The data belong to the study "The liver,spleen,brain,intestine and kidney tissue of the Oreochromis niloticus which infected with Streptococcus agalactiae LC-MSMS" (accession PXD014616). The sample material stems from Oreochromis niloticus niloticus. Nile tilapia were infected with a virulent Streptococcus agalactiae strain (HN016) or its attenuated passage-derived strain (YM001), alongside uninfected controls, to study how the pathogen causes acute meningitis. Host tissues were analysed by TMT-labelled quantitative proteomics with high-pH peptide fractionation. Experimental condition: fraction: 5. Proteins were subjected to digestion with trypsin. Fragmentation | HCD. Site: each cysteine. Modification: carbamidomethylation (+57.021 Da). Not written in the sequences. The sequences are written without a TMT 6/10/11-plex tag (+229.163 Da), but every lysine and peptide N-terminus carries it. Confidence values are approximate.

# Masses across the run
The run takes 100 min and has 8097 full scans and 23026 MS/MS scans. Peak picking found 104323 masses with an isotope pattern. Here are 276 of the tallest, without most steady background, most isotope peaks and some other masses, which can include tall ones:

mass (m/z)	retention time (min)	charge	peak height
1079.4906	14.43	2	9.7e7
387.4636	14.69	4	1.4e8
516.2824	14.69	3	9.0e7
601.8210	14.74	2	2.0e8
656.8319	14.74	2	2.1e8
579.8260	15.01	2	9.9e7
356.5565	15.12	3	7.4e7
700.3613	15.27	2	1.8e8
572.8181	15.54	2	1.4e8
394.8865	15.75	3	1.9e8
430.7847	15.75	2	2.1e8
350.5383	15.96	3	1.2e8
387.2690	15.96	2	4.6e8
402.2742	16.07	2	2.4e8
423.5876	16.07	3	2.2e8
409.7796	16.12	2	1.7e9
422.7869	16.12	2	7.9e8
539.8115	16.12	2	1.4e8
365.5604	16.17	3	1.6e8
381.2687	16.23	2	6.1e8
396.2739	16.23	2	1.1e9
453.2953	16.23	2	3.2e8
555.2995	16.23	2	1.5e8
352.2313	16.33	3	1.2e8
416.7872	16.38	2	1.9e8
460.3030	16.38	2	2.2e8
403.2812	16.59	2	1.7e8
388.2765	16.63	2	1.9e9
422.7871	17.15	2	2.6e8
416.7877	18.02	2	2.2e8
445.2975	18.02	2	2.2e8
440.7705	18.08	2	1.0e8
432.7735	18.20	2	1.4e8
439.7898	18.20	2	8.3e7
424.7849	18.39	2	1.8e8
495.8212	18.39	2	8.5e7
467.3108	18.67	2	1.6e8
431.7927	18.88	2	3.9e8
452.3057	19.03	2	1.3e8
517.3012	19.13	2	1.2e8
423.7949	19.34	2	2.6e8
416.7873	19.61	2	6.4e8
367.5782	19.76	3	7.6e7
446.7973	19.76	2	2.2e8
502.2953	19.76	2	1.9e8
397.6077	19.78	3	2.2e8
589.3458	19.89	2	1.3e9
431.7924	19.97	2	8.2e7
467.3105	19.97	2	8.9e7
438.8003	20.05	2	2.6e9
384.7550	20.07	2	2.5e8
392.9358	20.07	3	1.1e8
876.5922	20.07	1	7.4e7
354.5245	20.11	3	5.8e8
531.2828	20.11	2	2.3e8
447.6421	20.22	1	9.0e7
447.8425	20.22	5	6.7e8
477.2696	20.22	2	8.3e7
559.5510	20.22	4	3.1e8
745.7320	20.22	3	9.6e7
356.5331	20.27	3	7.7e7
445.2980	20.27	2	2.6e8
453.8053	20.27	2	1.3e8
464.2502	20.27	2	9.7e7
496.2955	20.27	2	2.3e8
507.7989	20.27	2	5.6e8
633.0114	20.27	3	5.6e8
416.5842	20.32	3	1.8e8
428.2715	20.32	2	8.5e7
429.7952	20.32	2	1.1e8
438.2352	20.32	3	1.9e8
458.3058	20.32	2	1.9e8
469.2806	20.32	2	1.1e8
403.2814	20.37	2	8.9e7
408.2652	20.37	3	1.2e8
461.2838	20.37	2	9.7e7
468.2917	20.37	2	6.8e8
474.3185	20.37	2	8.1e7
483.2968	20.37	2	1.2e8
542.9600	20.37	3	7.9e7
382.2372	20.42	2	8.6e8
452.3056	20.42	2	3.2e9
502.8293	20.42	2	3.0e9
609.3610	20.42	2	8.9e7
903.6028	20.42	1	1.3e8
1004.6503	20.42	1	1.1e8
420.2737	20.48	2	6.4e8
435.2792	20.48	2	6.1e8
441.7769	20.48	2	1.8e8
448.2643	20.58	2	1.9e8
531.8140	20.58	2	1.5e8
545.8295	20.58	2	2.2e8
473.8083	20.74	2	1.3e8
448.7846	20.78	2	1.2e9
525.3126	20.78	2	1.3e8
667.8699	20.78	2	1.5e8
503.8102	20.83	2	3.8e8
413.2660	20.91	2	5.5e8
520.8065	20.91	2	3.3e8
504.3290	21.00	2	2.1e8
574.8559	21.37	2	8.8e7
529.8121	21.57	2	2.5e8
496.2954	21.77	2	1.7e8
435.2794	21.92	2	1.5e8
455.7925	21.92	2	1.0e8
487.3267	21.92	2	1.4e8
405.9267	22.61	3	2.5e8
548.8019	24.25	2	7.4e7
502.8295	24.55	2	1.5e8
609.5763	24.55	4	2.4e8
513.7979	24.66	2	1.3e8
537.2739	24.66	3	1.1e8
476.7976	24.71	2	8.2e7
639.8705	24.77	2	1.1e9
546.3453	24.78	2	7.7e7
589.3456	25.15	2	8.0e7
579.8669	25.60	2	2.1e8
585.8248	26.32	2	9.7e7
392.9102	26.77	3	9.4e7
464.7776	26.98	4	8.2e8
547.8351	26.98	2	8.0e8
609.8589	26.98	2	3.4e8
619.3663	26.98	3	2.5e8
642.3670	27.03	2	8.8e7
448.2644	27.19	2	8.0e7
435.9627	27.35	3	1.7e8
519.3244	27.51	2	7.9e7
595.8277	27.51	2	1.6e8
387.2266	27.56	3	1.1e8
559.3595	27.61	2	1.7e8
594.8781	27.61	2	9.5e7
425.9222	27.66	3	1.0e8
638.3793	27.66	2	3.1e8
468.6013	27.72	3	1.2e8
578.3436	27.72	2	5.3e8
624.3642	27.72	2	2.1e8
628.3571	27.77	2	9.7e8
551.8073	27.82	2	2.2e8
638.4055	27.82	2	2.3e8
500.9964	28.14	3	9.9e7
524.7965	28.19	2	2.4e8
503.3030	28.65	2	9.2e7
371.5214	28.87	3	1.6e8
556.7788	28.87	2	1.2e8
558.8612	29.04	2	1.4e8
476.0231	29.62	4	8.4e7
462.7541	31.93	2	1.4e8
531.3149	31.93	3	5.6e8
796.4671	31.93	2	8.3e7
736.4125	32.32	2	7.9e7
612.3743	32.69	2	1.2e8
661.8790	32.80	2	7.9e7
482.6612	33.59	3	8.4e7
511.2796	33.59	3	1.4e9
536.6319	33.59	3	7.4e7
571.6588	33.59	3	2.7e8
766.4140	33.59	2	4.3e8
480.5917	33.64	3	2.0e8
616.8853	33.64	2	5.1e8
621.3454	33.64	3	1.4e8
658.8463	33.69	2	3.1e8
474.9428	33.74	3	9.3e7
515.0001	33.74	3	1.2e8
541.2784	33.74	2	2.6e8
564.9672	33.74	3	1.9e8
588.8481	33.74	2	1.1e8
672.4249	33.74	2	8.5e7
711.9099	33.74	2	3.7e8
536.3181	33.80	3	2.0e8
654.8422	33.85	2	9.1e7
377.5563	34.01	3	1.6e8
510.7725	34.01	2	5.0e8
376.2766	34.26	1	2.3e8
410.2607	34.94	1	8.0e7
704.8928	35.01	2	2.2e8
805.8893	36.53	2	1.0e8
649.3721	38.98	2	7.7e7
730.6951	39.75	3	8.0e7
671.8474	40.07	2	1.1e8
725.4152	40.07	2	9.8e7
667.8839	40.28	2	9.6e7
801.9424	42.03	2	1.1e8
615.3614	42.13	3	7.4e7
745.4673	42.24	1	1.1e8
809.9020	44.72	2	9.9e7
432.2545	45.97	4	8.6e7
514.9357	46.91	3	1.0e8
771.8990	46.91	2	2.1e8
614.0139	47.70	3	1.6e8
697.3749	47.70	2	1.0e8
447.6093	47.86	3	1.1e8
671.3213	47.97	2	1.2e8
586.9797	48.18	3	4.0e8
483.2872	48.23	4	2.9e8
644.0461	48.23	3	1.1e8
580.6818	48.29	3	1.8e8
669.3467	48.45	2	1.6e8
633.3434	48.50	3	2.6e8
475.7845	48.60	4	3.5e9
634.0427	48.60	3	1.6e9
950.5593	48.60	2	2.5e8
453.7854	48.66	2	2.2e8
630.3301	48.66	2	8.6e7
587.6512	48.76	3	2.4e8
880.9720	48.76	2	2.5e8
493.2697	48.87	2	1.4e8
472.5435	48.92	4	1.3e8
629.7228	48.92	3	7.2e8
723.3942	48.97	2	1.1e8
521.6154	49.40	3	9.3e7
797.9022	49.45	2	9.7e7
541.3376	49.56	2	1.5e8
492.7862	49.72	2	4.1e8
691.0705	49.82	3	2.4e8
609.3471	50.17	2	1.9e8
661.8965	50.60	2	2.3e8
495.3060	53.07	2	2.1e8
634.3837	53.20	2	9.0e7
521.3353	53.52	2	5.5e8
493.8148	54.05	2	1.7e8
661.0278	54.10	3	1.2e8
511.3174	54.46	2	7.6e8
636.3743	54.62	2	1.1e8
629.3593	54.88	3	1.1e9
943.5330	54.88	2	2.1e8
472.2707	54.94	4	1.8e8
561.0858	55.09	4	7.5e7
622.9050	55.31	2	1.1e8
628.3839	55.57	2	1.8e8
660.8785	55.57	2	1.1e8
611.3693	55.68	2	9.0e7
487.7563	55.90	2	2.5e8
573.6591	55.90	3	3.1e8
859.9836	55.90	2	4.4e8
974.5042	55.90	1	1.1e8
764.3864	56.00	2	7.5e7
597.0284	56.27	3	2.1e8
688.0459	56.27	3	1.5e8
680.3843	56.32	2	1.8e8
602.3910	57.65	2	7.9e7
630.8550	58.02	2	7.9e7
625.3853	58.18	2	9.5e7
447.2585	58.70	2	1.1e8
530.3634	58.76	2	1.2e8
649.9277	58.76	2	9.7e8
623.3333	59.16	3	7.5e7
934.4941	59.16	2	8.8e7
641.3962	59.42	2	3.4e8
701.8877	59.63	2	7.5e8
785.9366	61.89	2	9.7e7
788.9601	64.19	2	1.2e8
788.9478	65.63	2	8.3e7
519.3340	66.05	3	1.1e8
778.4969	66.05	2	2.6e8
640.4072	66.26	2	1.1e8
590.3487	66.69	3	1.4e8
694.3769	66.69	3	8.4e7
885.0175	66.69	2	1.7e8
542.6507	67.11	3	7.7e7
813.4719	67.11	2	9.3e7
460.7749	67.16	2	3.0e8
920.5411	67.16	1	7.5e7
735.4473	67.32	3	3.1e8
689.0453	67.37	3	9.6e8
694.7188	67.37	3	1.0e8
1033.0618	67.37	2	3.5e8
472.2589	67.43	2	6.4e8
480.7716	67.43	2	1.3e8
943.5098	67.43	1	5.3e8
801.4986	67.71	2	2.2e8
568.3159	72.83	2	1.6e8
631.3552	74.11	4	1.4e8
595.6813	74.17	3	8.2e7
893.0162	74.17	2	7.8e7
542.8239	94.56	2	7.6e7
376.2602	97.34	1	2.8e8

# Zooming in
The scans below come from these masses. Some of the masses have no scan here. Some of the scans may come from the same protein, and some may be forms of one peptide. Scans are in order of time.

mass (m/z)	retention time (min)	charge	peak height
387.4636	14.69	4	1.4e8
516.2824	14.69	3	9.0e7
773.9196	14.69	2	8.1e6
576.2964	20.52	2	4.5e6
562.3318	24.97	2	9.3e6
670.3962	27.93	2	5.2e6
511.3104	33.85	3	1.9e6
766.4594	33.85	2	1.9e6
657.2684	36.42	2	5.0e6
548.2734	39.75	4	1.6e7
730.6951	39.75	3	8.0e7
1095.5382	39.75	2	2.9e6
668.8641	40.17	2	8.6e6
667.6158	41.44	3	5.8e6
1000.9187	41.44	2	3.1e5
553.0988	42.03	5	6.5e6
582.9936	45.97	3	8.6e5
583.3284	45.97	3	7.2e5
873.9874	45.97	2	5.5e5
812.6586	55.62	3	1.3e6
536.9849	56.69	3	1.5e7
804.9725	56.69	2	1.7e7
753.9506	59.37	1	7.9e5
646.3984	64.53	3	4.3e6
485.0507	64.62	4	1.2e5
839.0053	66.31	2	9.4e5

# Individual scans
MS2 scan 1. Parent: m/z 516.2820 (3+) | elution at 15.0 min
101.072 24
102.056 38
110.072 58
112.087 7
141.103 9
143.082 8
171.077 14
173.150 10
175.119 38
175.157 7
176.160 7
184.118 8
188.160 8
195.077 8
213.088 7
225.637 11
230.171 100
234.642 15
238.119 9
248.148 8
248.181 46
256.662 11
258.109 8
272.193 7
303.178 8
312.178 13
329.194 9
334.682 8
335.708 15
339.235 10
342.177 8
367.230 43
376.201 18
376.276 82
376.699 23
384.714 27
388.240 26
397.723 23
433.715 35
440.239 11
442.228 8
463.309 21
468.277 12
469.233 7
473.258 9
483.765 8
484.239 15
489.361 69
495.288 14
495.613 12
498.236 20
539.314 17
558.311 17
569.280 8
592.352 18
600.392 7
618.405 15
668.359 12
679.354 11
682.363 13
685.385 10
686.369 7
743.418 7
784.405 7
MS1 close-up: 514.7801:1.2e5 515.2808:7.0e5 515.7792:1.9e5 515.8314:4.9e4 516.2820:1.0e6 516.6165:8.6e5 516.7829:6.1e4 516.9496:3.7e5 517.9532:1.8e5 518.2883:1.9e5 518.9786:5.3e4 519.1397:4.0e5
Likeliest peptide: HQQELLEHQR, 0.99
Identified fragments: imm. Q = 101.072 | imm. E = 102.056 | imm. H = 110.072 | imm. R-NH3 = 112.087 | y1 = 175.119 | b1^2+ = 184.118 | intact tag = 230.171 | b2^2+ = 248.148 | y2 = 303.178 | b3^2+ = 312.178 | a1 = 339.235 | b1 = 367.230 | b4^2+ = 376.699 | y3 = 440.239 | b2 = 495.288 | y4 = 569.280 | y5 = 682.363

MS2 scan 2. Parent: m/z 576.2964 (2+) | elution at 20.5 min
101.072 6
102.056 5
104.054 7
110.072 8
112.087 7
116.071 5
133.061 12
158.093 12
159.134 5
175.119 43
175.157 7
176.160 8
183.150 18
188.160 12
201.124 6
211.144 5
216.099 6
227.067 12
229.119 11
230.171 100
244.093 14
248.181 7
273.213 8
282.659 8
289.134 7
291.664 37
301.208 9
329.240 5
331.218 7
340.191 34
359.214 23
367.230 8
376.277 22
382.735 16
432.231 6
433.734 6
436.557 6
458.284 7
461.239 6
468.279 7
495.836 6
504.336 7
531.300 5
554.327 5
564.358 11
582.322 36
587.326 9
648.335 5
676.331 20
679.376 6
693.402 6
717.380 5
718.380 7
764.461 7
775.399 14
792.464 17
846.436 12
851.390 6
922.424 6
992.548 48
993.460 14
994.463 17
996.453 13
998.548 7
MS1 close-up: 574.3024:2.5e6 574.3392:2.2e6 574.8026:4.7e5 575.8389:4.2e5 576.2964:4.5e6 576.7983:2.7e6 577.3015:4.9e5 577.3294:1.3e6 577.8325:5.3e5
Likeliest peptide: ACSQVAMR, 0.99
Identified fragments: imm. Q = 101.072 | imm. M = 104.054 | imm. R-NH3 = 112.087 | y1-NH3 = 158.093 | y1 = 175.119 | intact tag = 230.171 | a1 = 273.213 | y2-NH3 = 289.134 | b1 = 301.208 | b2 = 461.239 | a4 = 648.335 | b4 = 676.331 | b5 = 775.399 | b6 = 846.436 | y7 = 851.390

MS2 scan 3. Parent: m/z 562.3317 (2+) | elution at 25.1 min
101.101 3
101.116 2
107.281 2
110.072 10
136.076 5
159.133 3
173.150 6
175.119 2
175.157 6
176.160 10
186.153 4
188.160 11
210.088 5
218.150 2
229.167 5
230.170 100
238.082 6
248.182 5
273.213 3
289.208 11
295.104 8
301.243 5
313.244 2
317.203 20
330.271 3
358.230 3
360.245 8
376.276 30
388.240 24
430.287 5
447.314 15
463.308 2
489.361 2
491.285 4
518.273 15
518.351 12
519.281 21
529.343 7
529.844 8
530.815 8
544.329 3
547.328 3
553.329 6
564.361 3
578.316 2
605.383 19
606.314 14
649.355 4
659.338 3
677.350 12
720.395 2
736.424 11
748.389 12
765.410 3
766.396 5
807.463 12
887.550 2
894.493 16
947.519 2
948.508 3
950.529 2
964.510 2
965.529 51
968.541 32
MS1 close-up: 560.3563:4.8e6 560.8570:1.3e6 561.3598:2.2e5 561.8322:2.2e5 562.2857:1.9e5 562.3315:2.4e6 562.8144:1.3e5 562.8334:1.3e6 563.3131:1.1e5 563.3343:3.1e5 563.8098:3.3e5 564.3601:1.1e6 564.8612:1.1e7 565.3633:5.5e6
Likeliest peptide: SAMSAAK, 0.99
Identified fragments: intact tag = 230.170 | a1 = 289.208 | b1 = 317.203 | a2 = 360.245 | y1 = 376.276 | b2 = 388.240 | y2-NH3 = 430.287 | y2 = 447.314 | a3 = 491.285 | y3 = 518.351 | b3 = 519.281 | p-H2O^2+ = 553.329 | a4 = 578.316 | y4 = 605.383 | b4 = 606.314 | a5 = 649.355 | b5-H2O = 659.338 | b5 = 677.350 | a6 = 720.395 | y5 = 736.424 | b6 = 748.389 | y6 = 807.463

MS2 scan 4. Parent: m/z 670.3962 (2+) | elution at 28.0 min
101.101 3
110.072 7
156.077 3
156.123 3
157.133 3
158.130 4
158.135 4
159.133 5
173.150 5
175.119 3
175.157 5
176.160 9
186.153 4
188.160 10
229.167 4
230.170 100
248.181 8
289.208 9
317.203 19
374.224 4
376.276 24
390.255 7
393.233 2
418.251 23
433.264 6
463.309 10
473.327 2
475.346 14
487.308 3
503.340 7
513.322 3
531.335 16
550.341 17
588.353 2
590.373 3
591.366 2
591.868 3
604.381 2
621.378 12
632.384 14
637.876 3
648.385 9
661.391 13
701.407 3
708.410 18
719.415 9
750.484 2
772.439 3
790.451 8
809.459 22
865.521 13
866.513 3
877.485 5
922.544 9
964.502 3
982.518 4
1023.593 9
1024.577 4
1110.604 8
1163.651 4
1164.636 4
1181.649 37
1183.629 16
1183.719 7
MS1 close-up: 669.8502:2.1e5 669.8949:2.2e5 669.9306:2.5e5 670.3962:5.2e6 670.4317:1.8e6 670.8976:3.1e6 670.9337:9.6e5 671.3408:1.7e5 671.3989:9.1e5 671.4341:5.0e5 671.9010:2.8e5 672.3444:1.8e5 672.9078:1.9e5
Likeliest peptide: STLTSASSK, 0.99
Identified fragments: intact tag = 230.170 | a1 = 289.208 | b1 = 317.203 | y1 = 376.276 | a2 = 390.255 | b2 = 418.251 | y2 = 463.309 | a3 = 503.340 | b3-H2O = 513.322 | b3 = 531.335 | y3 = 550.341 | y4 = 621.378 | b4 = 632.384 | p-H2O^2+ = 661.391 | b5-H2O = 701.407 | y5 = 708.410 | b5 = 719.415 | b6-H2O = 772.439 | b6 = 790.451 | y6 = 809.459 | b7 = 877.485 | y7 = 922.544 | y8 = 1023.593

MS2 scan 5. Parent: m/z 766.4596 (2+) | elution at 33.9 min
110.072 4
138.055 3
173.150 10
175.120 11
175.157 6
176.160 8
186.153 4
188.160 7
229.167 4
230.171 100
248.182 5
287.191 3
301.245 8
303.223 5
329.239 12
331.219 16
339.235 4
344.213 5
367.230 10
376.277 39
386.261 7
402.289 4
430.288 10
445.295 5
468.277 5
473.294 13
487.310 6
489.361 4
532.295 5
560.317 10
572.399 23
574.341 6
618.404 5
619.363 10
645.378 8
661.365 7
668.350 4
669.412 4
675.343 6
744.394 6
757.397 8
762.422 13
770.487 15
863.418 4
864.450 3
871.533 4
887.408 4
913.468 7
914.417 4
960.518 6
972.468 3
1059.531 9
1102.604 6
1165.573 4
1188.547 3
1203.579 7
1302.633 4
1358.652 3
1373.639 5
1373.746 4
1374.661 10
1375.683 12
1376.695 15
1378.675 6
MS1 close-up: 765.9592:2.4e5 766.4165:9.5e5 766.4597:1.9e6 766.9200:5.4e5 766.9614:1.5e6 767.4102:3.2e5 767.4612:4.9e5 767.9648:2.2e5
Likeliest peptide: TVGSSTPTPVK, 0.99
Identified fragments: intact tag = 230.171 | a1 = 303.223 | b1 = 331.219 | y1 = 376.277 | a2 = 402.289 | b2 = 430.288 | b3 = 487.310 | y3 = 572.399 | b4 = 574.341 | b6 = 762.422 | b8 = 960.518

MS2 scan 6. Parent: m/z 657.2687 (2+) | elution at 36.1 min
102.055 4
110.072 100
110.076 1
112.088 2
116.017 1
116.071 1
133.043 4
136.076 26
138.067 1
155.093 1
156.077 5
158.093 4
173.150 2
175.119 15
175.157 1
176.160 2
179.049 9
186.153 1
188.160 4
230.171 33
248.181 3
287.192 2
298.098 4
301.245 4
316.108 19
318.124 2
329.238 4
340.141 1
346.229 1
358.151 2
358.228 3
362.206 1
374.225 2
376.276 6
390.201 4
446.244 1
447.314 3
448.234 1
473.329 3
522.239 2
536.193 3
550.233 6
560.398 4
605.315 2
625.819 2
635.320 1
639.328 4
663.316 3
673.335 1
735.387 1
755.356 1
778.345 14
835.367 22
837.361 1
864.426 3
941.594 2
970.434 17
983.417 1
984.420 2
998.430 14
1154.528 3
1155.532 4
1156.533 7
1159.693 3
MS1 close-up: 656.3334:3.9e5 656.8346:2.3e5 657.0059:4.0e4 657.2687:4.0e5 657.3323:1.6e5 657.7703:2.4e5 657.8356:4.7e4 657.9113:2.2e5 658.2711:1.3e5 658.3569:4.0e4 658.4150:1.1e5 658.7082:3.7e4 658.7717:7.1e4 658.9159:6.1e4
Likeliest peptide: CCLDGYHC, 0.99
Identified fragments: imm. H = 110.072 | imm. C(cam) = 133.043 | imm. Y = 136.076 | y1 = 179.049 | intact tag = 230.171 | y2-H2O = 298.098 | y2 = 316.108 | internal-GYH = 358.151 | a1 = 362.206 | b1 = 390.201 | a2 = 522.239 | y4 = 536.193 | b2 = 550.233 | a3 = 635.320 | b3 = 663.316 | b4 = 778.345 | b5 = 835.367 | a6 = 970.434 | b6 = 998.430

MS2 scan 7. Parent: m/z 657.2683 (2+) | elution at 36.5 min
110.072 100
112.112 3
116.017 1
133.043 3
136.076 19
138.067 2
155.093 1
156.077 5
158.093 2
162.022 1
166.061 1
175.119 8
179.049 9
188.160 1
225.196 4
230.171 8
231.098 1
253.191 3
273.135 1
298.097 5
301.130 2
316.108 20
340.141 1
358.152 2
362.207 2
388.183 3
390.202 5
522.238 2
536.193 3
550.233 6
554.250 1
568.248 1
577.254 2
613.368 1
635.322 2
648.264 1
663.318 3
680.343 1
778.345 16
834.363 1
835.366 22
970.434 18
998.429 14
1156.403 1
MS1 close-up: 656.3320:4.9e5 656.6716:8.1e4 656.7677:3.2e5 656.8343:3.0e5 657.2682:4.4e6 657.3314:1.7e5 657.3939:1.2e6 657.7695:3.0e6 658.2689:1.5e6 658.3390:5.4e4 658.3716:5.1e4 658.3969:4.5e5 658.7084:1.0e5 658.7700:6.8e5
Same precursor as scan 6 and at about the same time. Recurring here: scan 6's b2, b3, b4, b5, b6, y1, y2 and y4.
Likeliest peptide: CCLDGYHC, 0.99
Identified fragments: imm. H = 110.072 | imm. C(cam) = 133.043 | imm. Y = 136.076 | y1 = 179.049 | intact tag = 230.171 | internal-YH-CO = 273.135 | y2-H2O = 298.097 | internal-YH = 301.130 | y2 = 316.108 | internal-GYH = 358.152 | a1 = 362.207 | b1 = 390.202 | a2 = 522.238 | y4 = 536.193 | b2 = 550.233 | b7^2+ = 568.248 | a3 = 635.322 | p-H2O^2+ = 648.264 | b3 = 663.318 | b4 = 778.345 | b5 = 835.366 | a6 = 970.434 | b6 = 998.429

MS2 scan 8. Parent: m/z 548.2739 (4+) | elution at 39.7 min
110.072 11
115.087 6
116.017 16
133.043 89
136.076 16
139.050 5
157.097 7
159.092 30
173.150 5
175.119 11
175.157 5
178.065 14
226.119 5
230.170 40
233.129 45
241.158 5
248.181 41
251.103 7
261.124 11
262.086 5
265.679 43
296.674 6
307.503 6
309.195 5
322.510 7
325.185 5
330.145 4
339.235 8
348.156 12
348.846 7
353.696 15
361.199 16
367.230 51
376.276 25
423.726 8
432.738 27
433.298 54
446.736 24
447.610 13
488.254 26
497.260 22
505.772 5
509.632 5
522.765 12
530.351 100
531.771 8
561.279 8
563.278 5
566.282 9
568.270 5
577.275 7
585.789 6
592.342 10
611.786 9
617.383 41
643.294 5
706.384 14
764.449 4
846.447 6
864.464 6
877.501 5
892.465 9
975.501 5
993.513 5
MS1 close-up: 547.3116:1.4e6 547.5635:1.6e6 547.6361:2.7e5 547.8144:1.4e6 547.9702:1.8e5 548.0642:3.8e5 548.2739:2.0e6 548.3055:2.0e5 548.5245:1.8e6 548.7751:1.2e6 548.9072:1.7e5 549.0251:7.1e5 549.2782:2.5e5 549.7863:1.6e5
Likeliest peptide: HPQGGWTCCPYSPGK, 0.99
Identified fragments: imm. H = 110.072 | imm. C(cam) = 133.043 | imm. Y = 136.076 | imm. W = 159.092 | internal-PQ = 226.119 | intact tag = 230.170 | internal-PY-CO = 233.129 | internal-YS = 251.103 | internal-PY = 261.124 | internal-TC = 262.086 | y3^2+ = 265.679 | b3^2+ = 296.674 | y4^2+ = 309.195 | b4^2+ = 325.185 | internal-PYS-H2O = 330.145 | a1 = 339.235 | internal-PYS = 348.156 | b5^2+ = 353.696 | b1 = 367.230 | y1 = 376.276 | y2 = 433.298 | b6^2+ = 446.736 | b7-H2O^2+ = 488.254 | b7^2+ = 497.260 | y3 = 530.351 | b8-H2O^2+ = 568.270 | b8^2+ = 577.275 | b3 = 592.342 | y4 = 617.383 | b5 = 706.384 | a6 = 864.464 | y6 = 877.501 | b6 = 892.465 | b7-H2O = 975.501 | b7 = 993.513

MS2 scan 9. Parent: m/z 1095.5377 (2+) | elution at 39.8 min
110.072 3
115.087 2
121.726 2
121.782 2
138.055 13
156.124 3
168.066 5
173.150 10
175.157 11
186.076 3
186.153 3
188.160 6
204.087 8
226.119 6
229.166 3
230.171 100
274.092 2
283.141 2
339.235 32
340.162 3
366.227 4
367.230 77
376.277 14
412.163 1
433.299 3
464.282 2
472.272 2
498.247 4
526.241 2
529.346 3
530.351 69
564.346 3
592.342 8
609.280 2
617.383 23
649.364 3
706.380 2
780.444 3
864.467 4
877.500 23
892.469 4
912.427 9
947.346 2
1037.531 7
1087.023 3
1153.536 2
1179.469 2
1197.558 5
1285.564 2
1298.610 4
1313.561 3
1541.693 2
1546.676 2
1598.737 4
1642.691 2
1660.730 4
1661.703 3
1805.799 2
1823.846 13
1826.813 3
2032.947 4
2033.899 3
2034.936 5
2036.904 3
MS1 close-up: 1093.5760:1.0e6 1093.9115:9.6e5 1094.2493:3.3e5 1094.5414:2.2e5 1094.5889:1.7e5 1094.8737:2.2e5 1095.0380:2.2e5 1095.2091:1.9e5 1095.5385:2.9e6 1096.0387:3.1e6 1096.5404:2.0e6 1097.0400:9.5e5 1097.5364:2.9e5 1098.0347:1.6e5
Same neutral mass as scan 8, at another charge and at about the same time. The peaks in common include scan 8's b3, b5, b6, y1, y2, y3, y4 and y6.
Likeliest peptide: HPQGGWTCCPYSPGK, 0.99
Identified fragments: imm. H = 110.072 | internal-PQ = 226.119 | intact tag = 230.171 | internal-PQG = 283.141 | a1 = 339.235 | internal-PQGG = 340.162 | b1 = 367.230 | y1 = 376.277 | y2 = 433.299 | b2 = 464.282 | internal-PQGGW = 526.241 | y3 = 530.351 | a3 = 564.346 | b3 = 592.342 | y4 = 617.383 | b4 = 649.364 | b5 = 706.380 | y5 = 780.444 | a6 = 864.467 | y6 = 877.500 | b6 = 892.469 | y14^2+ = 912.427 | y7 = 1037.531 | p-NH3^2+ = 1087.023 | b8 = 1153.536 | y8 = 1197.558 | y9 = 1298.610 | y12 = 1598.737 | b12 = 1660.730 | y14 = 1823.846

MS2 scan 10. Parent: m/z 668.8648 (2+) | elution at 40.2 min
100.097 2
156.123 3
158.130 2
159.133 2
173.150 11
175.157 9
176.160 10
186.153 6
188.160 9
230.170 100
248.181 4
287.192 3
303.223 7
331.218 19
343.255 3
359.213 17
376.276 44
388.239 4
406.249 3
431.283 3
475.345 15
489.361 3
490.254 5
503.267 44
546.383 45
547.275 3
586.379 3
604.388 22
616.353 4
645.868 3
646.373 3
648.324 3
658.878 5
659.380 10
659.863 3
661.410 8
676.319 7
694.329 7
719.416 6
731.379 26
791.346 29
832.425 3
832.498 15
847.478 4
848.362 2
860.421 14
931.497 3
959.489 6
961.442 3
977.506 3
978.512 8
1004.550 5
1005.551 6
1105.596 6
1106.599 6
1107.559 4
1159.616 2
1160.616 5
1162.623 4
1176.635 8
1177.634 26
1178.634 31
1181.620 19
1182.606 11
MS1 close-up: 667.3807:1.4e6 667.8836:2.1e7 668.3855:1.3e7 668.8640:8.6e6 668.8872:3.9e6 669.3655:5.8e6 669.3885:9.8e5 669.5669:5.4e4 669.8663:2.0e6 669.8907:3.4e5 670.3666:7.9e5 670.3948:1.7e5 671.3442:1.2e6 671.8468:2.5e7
Likeliest peptide: LQDDEMK, 0.40
Identified fragments: intact tag = 230.170 | b1 = 343.255 | y1 = 376.276 | p-H2O^2+ = 659.863 | b6 = 961.442
Likely co-fragmented peptide: TGDLDEVK/2 at m/z 667.88, with b2 = 388.239 | y2 = 475.345 | b3 = 503.267 | y3 = 604.388 | b4 = 616.353 | y4 = 719.416 | b5 = 731.379 | y5 = 832.498 | b6 = 860.421 | b7 = 959.489 | y7 = 1004.550

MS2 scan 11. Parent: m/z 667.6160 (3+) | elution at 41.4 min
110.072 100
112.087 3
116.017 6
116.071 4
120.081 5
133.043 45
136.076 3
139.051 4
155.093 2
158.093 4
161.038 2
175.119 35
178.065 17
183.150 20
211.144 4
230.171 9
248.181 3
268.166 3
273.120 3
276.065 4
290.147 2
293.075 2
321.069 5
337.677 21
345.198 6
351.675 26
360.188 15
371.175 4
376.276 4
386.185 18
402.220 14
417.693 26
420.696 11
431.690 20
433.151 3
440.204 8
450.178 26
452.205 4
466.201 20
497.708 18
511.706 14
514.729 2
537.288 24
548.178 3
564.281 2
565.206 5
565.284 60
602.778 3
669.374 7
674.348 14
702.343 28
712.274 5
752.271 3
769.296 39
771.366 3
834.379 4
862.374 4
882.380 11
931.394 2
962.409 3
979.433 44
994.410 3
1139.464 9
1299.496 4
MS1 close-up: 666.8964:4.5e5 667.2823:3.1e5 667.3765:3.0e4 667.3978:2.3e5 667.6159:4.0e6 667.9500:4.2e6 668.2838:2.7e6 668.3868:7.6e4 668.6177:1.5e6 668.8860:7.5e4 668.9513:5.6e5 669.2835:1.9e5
Likeliest peptide: DGYHCCPIGFDCDR, 0.99
Identified fragments: imm. H = 110.072 | imm. R-NH3 = 112.087 | imm. F = 120.081 | imm. C(cam) = 133.043 | imm. Y = 136.076 | y1-NH3 = 158.093 | y1 = 175.119 | internal-PI-CO = 183.150 | internal-PI = 211.144 | intact tag = 230.171 | internal-PIG = 268.166 | y2-NH3 = 273.120 | internal-DC = 276.065 | y2 = 290.147 | internal-CC-CO = 293.075 | internal-CC = 321.069 | b1 = 345.198 | b4^2+ = 351.675 | internal-CPI = 371.175 | b2 = 402.220 | b5^2+ = 431.690 | y3-NH3 = 433.151 | y3 = 450.178 | b6^2+ = 511.706 | a3 = 537.288 | y4-NH3 = 548.178 | y4 = 565.206 | b3 = 565.284 | a4 = 674.348 | b4 = 702.343 | y5 = 712.274 | y6-NH3 = 752.271 | y6 = 769.296 | a5 = 834.379 | b5 = 862.374 | y7 = 882.380 | y8-NH3 = 962.409 | y8 = 979.433 | y9 = 1139.464 | y10 = 1299.496

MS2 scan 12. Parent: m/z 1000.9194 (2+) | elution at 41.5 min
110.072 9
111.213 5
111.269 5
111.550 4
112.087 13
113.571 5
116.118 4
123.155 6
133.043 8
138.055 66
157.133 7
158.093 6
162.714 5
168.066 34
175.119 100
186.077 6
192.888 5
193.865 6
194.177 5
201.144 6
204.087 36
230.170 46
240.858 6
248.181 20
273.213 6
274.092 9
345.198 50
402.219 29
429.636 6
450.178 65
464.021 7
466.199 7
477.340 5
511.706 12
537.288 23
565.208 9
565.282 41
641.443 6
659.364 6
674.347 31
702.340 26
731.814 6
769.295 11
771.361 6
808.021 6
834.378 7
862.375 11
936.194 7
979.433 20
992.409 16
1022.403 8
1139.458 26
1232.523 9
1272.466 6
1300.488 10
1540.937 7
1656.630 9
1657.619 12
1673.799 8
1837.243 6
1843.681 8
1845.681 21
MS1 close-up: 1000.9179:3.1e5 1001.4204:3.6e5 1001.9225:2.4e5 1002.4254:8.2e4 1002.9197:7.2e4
Same neutral mass as scan 11, at another charge and at about the same time. Shared peaks include scan 11's b4, b5, y1, y3, y4, y6, y8 and y9.
Likeliest peptide: DGYHCCPIGFDCDR, 0.99
Identified fragments: imm. H = 110.072 | imm. R-NH3 = 112.087 | imm. C(cam) = 133.043 | y1-NH3 = 158.093 | y1 = 175.119 | intact tag = 230.170 | b1 = 345.198 | b2 = 402.219 | y3 = 450.178 | a3 = 537.288 | y4 = 565.208 | b3 = 565.282 | a4 = 674.347 | b4 = 702.340 | y6 = 769.295 | a5 = 834.378 | b5 = 862.375 | y8 = 979.433 | p-NH3^2+ = 992.409 | b6 = 1022.403 | y9 = 1139.458 | y13 = 1656.630

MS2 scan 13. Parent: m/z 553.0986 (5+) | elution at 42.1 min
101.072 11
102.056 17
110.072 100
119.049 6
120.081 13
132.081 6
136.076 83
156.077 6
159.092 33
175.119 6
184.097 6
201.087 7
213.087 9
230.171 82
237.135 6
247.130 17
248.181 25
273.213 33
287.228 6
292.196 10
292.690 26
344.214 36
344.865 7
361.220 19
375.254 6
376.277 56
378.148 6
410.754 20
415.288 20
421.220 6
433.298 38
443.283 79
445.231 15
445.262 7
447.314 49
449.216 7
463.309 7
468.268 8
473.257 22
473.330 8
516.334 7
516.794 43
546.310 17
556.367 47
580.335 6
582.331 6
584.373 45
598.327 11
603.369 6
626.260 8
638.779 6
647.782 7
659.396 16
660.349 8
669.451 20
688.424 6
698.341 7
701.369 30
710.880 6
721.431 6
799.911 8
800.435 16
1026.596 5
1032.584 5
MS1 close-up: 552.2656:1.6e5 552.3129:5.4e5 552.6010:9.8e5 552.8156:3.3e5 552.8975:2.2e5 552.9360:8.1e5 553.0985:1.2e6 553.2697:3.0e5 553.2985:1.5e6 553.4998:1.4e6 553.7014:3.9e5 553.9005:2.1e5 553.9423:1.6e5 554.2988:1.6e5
Likeliest peptide: NVIIWGNHSSTQYPDVHHAK, 0.99
Identified fragments: imm. Q = 101.072 | imm. H = 110.072 | imm. Y = 136.076 | imm. W = 159.092 | internal-PD = 213.087 | intact tag = 230.171 | internal-VH = 237.135 | y3^2+ = 292.690 | b1 = 344.214 | y7^3+ = 344.865 | y4^2+ = 361.220 | y1 = 376.277 | y5^2+ = 410.754 | a2 = 415.288 | b2 = 443.283 | internal-VHHA = 445.231 | y2 = 447.314 | internal-PDVH = 449.216 | y6^2+ = 468.268 | y7^2+ = 516.794 | b3 = 556.367 | b8^2+ = 582.331 | y3 = 584.373 | y8^2+ = 598.327 | b4 = 669.451 | y16^3+ = 698.341 | b11-H2O^2+ = 710.880 | y4 = 721.431 | y12^2+ = 799.911 | b7 = 1026.596 | y7 = 1032.584

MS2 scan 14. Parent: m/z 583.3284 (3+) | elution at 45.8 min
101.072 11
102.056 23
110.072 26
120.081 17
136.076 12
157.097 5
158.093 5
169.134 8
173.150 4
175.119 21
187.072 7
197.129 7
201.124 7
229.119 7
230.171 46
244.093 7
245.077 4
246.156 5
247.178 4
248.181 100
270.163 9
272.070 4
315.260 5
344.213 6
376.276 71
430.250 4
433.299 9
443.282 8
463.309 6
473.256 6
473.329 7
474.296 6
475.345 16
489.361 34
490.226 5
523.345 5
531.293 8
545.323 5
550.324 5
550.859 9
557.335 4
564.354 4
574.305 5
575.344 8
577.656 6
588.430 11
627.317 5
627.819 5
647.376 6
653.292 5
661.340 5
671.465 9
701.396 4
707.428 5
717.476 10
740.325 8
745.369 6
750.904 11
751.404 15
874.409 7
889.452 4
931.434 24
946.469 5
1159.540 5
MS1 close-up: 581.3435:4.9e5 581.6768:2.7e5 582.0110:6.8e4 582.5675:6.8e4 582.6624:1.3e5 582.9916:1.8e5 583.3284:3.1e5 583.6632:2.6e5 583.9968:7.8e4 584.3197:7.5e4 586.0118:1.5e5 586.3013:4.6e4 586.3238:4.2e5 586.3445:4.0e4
Likeliest peptide: NETGGGEGVEVLK as its M+1 isotope, 0.99
Identified fragments: imm. E = 102.056 | intact tag = 230.171 | internal-GGE = 244.093 | b1 = 344.213 | y1 = 376.276 | b2 = 473.256 | y2 = 489.361 | b3 = 574.305 | y3 = 588.430 | y4 = 717.476 | b6 = 745.369 | b7 = 874.409 | b8 = 931.434 | b10 = 1159.540

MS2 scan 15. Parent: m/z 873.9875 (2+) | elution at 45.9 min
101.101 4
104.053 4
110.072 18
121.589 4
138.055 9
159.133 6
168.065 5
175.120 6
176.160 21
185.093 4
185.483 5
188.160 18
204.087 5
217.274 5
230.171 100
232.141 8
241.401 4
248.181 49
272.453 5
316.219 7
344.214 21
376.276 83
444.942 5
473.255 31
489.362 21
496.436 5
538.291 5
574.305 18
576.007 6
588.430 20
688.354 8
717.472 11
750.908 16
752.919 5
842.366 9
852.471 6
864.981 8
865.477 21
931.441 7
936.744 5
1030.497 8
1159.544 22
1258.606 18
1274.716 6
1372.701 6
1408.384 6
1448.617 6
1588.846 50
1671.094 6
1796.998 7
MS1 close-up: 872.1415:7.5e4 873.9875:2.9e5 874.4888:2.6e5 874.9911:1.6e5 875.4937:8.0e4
Likeliest peptide: NETGGGEGVEVLK, 0.99
Identified fragments: intact tag = 230.171 | a1 = 316.219 | b1 = 344.214 | y1 = 376.276 | b2 = 473.255 | y2 = 489.362 | b3 = 574.305 | y3 = 588.430 | b5 = 688.354 | y4 = 717.472 | p-H2O^2+ = 864.981 | p-NH3^2+ = 865.477 | b8 = 931.441 | b9 = 1030.497 | b10 = 1159.544 | b11 = 1258.606 | y11 = 1274.716

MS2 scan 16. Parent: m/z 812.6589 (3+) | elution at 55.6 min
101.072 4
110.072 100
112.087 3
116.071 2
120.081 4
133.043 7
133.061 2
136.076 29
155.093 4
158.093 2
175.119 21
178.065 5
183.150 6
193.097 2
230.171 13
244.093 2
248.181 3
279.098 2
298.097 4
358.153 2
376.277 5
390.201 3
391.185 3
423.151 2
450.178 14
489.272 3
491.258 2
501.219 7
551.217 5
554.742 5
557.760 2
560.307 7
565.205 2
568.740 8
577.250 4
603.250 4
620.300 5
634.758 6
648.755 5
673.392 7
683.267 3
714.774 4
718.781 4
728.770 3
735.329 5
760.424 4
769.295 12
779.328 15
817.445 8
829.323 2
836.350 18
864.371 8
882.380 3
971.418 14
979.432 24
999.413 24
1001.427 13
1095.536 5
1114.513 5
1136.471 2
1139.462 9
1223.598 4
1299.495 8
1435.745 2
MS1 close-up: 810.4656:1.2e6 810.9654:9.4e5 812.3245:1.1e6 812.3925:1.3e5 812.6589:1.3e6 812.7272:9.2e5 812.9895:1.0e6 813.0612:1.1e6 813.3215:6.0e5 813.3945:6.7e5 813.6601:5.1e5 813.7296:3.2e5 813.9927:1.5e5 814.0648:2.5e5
Likeliest peptide: CCLDGYHCCPIGFDCDR as its M+2 isotope, 0.90
Identified fragments: imm. H = 110.072 | imm. R-NH3 = 112.087 | imm. F = 120.081 | imm. C(cam) = 133.043 | imm. Y = 136.076 | y1-NH3 = 158.093 | y1 = 175.119 | intact tag = 230.171 | internal-HC = 298.097 | internal-GYH = 358.153 | b1 = 390.201 | y3 = 450.178 | y4 = 565.205 | y11^2+ = 718.781 | y6 = 769.295 | y7-H2O = 864.371 | y7 = 882.380 | y8 = 979.432 | y9 = 1139.462 | y10 = 1299.495

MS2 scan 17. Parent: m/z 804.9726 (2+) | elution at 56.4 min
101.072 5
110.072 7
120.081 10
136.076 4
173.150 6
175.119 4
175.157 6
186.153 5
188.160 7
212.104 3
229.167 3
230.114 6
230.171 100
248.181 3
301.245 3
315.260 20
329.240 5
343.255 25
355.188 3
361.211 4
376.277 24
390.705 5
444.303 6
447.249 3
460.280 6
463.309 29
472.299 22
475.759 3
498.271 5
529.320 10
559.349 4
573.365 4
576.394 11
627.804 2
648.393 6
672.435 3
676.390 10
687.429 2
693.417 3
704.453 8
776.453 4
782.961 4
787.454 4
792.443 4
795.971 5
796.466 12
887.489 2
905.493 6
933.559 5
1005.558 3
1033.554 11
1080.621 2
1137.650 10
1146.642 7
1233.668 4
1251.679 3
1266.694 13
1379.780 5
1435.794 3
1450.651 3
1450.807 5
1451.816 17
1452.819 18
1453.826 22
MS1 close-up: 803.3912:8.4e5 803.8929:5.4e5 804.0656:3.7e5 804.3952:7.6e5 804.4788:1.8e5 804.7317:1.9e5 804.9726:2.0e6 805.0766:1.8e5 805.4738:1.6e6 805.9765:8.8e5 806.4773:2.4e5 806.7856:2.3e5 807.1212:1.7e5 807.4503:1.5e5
Likeliest peptide: IEGFQTQISK, 0.99
Identified fragments: imm. Q = 101.072 | imm. F = 120.081 | internal-QT-H2O = 212.104 | internal-QT = 230.114 | intact tag = 230.171 | a1 = 315.260 | b1 = 343.255 | y1 = 376.277 | a2 = 444.303 | y2 = 463.309 | b2 = 472.299 | b3 = 529.320 | y3 = 576.394 | a4 = 648.393 | b4 = 676.390 | y4-NH3 = 687.429 | y4 = 704.453 | p-H2O^2+ = 795.971 | p-NH3^2+ = 796.466 | b6-H2O = 887.489 | b6 = 905.493 | y6 = 933.559 | a7 = 1005.558 | b7 = 1033.554 | y7 = 1080.621 | y8 = 1137.650 | b8 = 1146.642 | b9 = 1233.668 | y9 = 1266.694

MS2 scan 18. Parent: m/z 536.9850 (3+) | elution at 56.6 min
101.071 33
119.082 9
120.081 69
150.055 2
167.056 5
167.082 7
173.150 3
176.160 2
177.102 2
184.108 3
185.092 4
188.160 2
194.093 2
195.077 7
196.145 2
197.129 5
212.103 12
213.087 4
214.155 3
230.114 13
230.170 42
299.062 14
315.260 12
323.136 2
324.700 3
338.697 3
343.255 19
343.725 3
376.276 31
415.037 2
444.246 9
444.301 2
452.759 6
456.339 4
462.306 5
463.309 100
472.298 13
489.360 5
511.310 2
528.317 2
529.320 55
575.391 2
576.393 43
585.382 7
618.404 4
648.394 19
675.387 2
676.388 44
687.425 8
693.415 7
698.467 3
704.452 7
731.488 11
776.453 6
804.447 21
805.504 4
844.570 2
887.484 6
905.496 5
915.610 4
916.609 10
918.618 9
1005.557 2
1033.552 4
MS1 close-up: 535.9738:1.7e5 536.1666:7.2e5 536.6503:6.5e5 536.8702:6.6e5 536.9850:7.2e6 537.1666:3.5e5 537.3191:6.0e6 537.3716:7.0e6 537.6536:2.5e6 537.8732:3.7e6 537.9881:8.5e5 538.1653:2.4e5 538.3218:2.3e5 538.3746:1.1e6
Same neutral mass as scan 17, at another charge and at about the same time. Shared peaks include scan 17's b3, b4, b6, b7, y1, y2, y3 and y4.
Likeliest peptide: IEGFQTQISK, 0.99
Identified fragments: imm. Q = 101.071 | imm. F = 120.081 | internal-QT-H2O = 212.103 | internal-QT = 230.114 | intact tag = 230.170 | a1 = 315.260 | b1 = 343.255 | y4-H2O^2+ = 343.725 | y1 = 376.276 | a2 = 444.301 | y2 = 463.309 | b2 = 472.298 | b3-H2O = 511.310 | b3 = 529.320 | y3 = 576.393 | a4 = 648.394 | b4 = 676.388 | y4-NH3 = 687.425 | y4 = 704.452 | a5 = 776.453 | b5 = 804.447 | y5 = 805.504 | b6-H2O = 887.484 | b6 = 905.496 | a7 = 1005.557 | b7 = 1033.552

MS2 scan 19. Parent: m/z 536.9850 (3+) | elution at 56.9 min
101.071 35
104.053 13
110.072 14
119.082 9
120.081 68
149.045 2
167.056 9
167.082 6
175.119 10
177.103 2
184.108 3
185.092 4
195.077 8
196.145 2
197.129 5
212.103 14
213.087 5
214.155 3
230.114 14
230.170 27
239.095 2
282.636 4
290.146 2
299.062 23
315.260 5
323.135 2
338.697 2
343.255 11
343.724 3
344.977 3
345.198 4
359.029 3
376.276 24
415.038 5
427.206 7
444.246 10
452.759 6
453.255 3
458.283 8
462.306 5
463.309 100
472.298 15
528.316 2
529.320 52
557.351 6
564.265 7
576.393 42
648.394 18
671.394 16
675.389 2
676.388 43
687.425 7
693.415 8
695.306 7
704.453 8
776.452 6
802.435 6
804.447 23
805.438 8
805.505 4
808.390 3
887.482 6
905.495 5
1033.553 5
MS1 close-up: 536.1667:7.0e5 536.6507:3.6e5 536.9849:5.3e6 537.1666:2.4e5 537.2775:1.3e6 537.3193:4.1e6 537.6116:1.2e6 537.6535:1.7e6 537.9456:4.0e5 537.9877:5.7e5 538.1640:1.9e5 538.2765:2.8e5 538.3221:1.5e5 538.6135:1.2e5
Same precursor as scan 18 and at about the same time. Shared peaks include that scan's b5, b6, b7, y1, y2, y3, y4 and y5.
Likeliest peptide: IEGFQTQISK, 0.99
Identified fragments: imm. Q = 101.071 | imm. F = 120.081 | internal-QT-H2O = 212.103 | internal-QT = 230.114 | intact tag = 230.170 | a1 = 315.260 | b1 = 343.255 | y4-H2O^2+ = 343.724 | y1 = 376.276 | y6-H2O^2+ = 458.283 | y2 = 463.309 | b2 = 472.298 | b3 = 529.320 | y3 = 576.393 | a4 = 648.394 | b4 = 676.388 | y4-NH3 = 687.425 | y4 = 704.453 | a5 = 776.452 | b5 = 804.447 | y5 = 805.505 | b6-H2O = 887.482 | b6 = 905.495 | b7 = 1033.553

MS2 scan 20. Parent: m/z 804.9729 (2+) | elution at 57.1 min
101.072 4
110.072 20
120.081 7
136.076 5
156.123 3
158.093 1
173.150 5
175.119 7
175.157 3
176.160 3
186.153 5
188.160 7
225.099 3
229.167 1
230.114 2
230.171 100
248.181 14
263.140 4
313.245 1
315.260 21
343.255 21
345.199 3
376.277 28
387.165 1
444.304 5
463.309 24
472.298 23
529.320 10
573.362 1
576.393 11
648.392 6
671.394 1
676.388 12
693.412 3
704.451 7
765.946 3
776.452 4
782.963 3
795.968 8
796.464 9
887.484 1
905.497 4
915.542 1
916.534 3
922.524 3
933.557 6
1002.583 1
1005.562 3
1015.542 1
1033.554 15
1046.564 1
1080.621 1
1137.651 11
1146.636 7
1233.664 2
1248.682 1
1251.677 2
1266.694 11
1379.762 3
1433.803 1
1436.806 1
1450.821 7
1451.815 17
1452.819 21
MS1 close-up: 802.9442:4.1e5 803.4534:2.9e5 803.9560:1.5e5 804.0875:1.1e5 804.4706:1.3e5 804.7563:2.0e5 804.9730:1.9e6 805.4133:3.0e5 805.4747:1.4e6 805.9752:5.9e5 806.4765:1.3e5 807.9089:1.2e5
The same precursor as scan 17. The peaks in common include that scan's y1, y2, y3, y4, y6, y7, y8 and y9.
Likeliest peptide: IEGFQTQISK, 0.99
Identified fragments: imm. Q = 101.072 | imm. F = 120.081 | internal-QT = 230.114 | intact tag = 230.171 | a1 = 315.260 | b1 = 343.255 | y1 = 376.277 | a2 = 444.304 | y2 = 463.309 | b2 = 472.298 | b3 = 529.320 | y3 = 576.393 | a4 = 648.392 | b4 = 676.388 | y4 = 704.451 | p-H2O^2+ = 795.968 | p-NH3^2+ = 796.464 | b6-H2O = 887.484 | b6 = 905.497 | y6-H2O = 915.542 | y6-NH3 = 916.534 | y6 = 933.557 | a7 = 1005.562 | b7-H2O = 1015.542 | b7 = 1033.554 | y7 = 1080.621 | y8 = 1137.651 | b8 = 1146.636 | b9 = 1233.664 | y9-H2O = 1248.682 | y9 = 1266.694

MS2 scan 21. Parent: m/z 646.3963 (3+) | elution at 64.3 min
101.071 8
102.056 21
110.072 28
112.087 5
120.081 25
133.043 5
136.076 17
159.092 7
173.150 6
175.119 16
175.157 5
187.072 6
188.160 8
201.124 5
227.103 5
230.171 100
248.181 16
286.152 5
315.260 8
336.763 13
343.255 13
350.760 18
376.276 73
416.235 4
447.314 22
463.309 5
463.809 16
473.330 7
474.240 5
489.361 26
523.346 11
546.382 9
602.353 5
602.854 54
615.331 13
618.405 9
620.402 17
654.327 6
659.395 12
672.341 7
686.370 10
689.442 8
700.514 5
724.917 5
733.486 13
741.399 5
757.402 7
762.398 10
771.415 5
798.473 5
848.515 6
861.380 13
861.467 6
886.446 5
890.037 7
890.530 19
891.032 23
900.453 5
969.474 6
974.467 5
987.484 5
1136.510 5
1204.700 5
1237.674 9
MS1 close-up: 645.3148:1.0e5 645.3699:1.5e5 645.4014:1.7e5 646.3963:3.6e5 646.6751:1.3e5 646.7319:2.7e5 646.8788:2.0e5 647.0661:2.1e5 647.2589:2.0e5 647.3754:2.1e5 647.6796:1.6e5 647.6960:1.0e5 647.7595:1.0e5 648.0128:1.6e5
Likeliest peptide: LKPEYDIMLK, 0.99
Identified fragments: imm. E = 102.056 | imm. Y = 136.076 | intact tag = 230.171 | a1 = 315.260 | b1 = 343.255 | b2^2+ = 350.760 | y1 = 376.276 | b4^2+ = 463.809 | y2 = 489.361 | b6^2+ = 602.854 | y3 = 620.402 | b7^2+ = 659.395 | b2 = 700.514 | b8^2+ = 724.917 | y4 = 733.486 | y5 = 848.515 | b6 = 1204.700 | y8 = 1237.674

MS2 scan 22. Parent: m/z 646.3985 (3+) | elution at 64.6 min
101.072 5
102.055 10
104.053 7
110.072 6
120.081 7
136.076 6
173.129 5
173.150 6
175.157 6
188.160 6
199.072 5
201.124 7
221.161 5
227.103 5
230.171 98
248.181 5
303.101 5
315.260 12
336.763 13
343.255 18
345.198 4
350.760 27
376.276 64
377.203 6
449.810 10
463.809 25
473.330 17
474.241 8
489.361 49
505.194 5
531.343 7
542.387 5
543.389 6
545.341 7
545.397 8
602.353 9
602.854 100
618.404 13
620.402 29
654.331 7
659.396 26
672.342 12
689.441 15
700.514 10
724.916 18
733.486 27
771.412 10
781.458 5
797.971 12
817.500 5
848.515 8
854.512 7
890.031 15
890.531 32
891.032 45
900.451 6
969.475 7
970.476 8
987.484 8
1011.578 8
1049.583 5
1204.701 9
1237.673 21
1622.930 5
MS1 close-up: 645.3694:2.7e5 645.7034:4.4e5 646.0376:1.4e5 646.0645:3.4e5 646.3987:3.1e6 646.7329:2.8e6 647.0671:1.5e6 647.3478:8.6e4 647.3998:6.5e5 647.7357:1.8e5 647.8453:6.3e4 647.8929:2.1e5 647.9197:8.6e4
Same precursor as scan 21 and at about the same time. Recurring here: that scan's b7^2+, b8^2+, y1, y2, y3, y4, y5 and y8.
Likeliest peptide: LKPEYDIMLK, 0.99
Identified fragments: imm. E = 102.055 | imm. M = 104.053 | imm. Y = 136.076 | internal-PE = 227.103 | intact tag = 230.171 | a1 = 315.260 | b1 = 343.255 | b2^2+ = 350.760 | y1 = 376.276 | b4^2+ = 463.809 | y2 = 489.361 | internal-PEYD = 505.194 | b5^2+ = 545.341 | b6^2+ = 602.854 | y3 = 620.402 | b7^2+ = 659.396 | b2 = 700.514 | b8^2+ = 724.916 | y4 = 733.486 | b9^2+ = 781.458 | y9^2+ = 797.971 | y5 = 848.515 | y6 = 1011.578 | b6 = 1204.701 | y8 = 1237.673

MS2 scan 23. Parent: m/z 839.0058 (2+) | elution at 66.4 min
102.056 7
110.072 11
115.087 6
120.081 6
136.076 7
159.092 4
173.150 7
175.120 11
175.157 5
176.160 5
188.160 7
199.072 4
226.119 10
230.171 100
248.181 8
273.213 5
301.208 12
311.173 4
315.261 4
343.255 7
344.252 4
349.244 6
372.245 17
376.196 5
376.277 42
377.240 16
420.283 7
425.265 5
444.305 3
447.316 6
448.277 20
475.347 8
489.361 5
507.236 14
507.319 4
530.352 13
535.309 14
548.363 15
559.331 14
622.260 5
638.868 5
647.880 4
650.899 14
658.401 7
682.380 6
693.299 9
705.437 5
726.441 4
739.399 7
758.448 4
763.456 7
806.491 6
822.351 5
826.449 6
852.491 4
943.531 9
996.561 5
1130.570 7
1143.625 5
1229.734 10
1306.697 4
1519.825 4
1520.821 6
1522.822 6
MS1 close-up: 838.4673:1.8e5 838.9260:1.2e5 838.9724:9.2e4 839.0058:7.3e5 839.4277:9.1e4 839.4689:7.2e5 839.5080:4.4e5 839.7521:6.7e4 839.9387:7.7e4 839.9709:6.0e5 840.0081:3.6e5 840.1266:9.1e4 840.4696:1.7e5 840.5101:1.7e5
Likeliest peptide: unknown
Part of the spectrum fits: AAYFGIYDTAK/2 at m/z 839.47, with b2 = 372.245 | y1 = 376.277 | y2 = 447.316 | b3 = 535.309 | y3 = 548.363 | b4 = 682.380 | b5 = 739.399 | y5 = 826.449 | y7 = 996.561 | b8 = 1130.570 | y8 = 1143.625

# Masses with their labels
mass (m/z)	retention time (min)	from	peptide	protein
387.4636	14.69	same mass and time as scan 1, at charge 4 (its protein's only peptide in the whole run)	HQQELLEHQR	HDAC4 (rests on one peptide)
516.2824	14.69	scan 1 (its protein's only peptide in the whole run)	HQQELLEHQR	HDAC4 (rests on one peptide)
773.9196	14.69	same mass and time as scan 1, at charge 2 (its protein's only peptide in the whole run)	HQQELLEHQR	HDAC4 (rests on one peptide)
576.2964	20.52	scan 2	ACSQVAMR	MDH1
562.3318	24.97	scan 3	SAMSAAK	MDH1
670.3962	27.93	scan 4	STLTSASSK	prr36b
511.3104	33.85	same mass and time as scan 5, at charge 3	TVGSSTPTPVK	prr36b
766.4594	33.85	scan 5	TVGSSTPTPVK	prr36b
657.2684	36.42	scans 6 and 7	CCLDGYHC	Progranulin (C7E2T9)
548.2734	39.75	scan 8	HPQGGWTCCPYSPGK	Progranulin (C7E2T9)
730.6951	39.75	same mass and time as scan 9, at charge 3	HPQGGWTCCPYSPGK	Progranulin (C7E2T9)
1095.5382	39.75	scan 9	HPQGGWTCCPYSPGK	Progranulin (C7E2T9)
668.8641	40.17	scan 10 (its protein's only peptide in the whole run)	LQDDEMK (only a guess)	ubxn1, if the peptide is right (rests on one peptide)
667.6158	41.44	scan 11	DGYHCCPIGFDCDR	Progranulin (C7E2T9)
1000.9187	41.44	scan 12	DGYHCCPIGFDCDR	Progranulin (C7E2T9)
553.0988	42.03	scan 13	NVIIWGNHSSTQYPDVHHAK	MDH1
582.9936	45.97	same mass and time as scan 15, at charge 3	NETGGGEGVEVLK	pitpnab
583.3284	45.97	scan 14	NETGGGEGVEVLK as its M+1 isotope	pitpnab
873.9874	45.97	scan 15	NETGGGEGVEVLK	pitpnab
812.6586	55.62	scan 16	CCLDGYHCCPIGFDCDR as its M+2 isotope	Progranulin (C7E2T9)
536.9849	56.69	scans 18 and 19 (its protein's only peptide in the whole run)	IEGFQTQISK	PSME1 (rests on one peptide)
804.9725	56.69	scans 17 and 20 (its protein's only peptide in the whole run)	IEGFQTQISK	PSME1 (rests on one peptide)
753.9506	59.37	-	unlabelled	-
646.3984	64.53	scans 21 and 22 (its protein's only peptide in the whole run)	LKPEYDIMLK	Obg-like ATPase 1 (I3IYA5) (rests on one peptide)
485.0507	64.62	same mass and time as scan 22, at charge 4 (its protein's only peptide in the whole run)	LKPEYDIMLK	Obg-like ATPase 1 (I3IYA5) (rests on one peptide)
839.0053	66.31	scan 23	unlabelled	-

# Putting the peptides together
- Scans 2, 3 and 13: 3 peptides of Malate dehydrogenase (MDH1, I3KGB1). These scans cover residues 164-171, 181-200 and 243-249 of its 334 residues.
- Scans 4 and 5: 2 peptides of Uncharacterized protein (prr36b, A0A669DVN2). These scans cover residues 137-145 and 399-409 of its 1725 residues.
- Scans 6, 7, 8, 9, 11, 12 and 16: 4 peptides of Progranulin (LOC109196647, C7E2T9). These scans cover residues 139-170 of its 206 residues.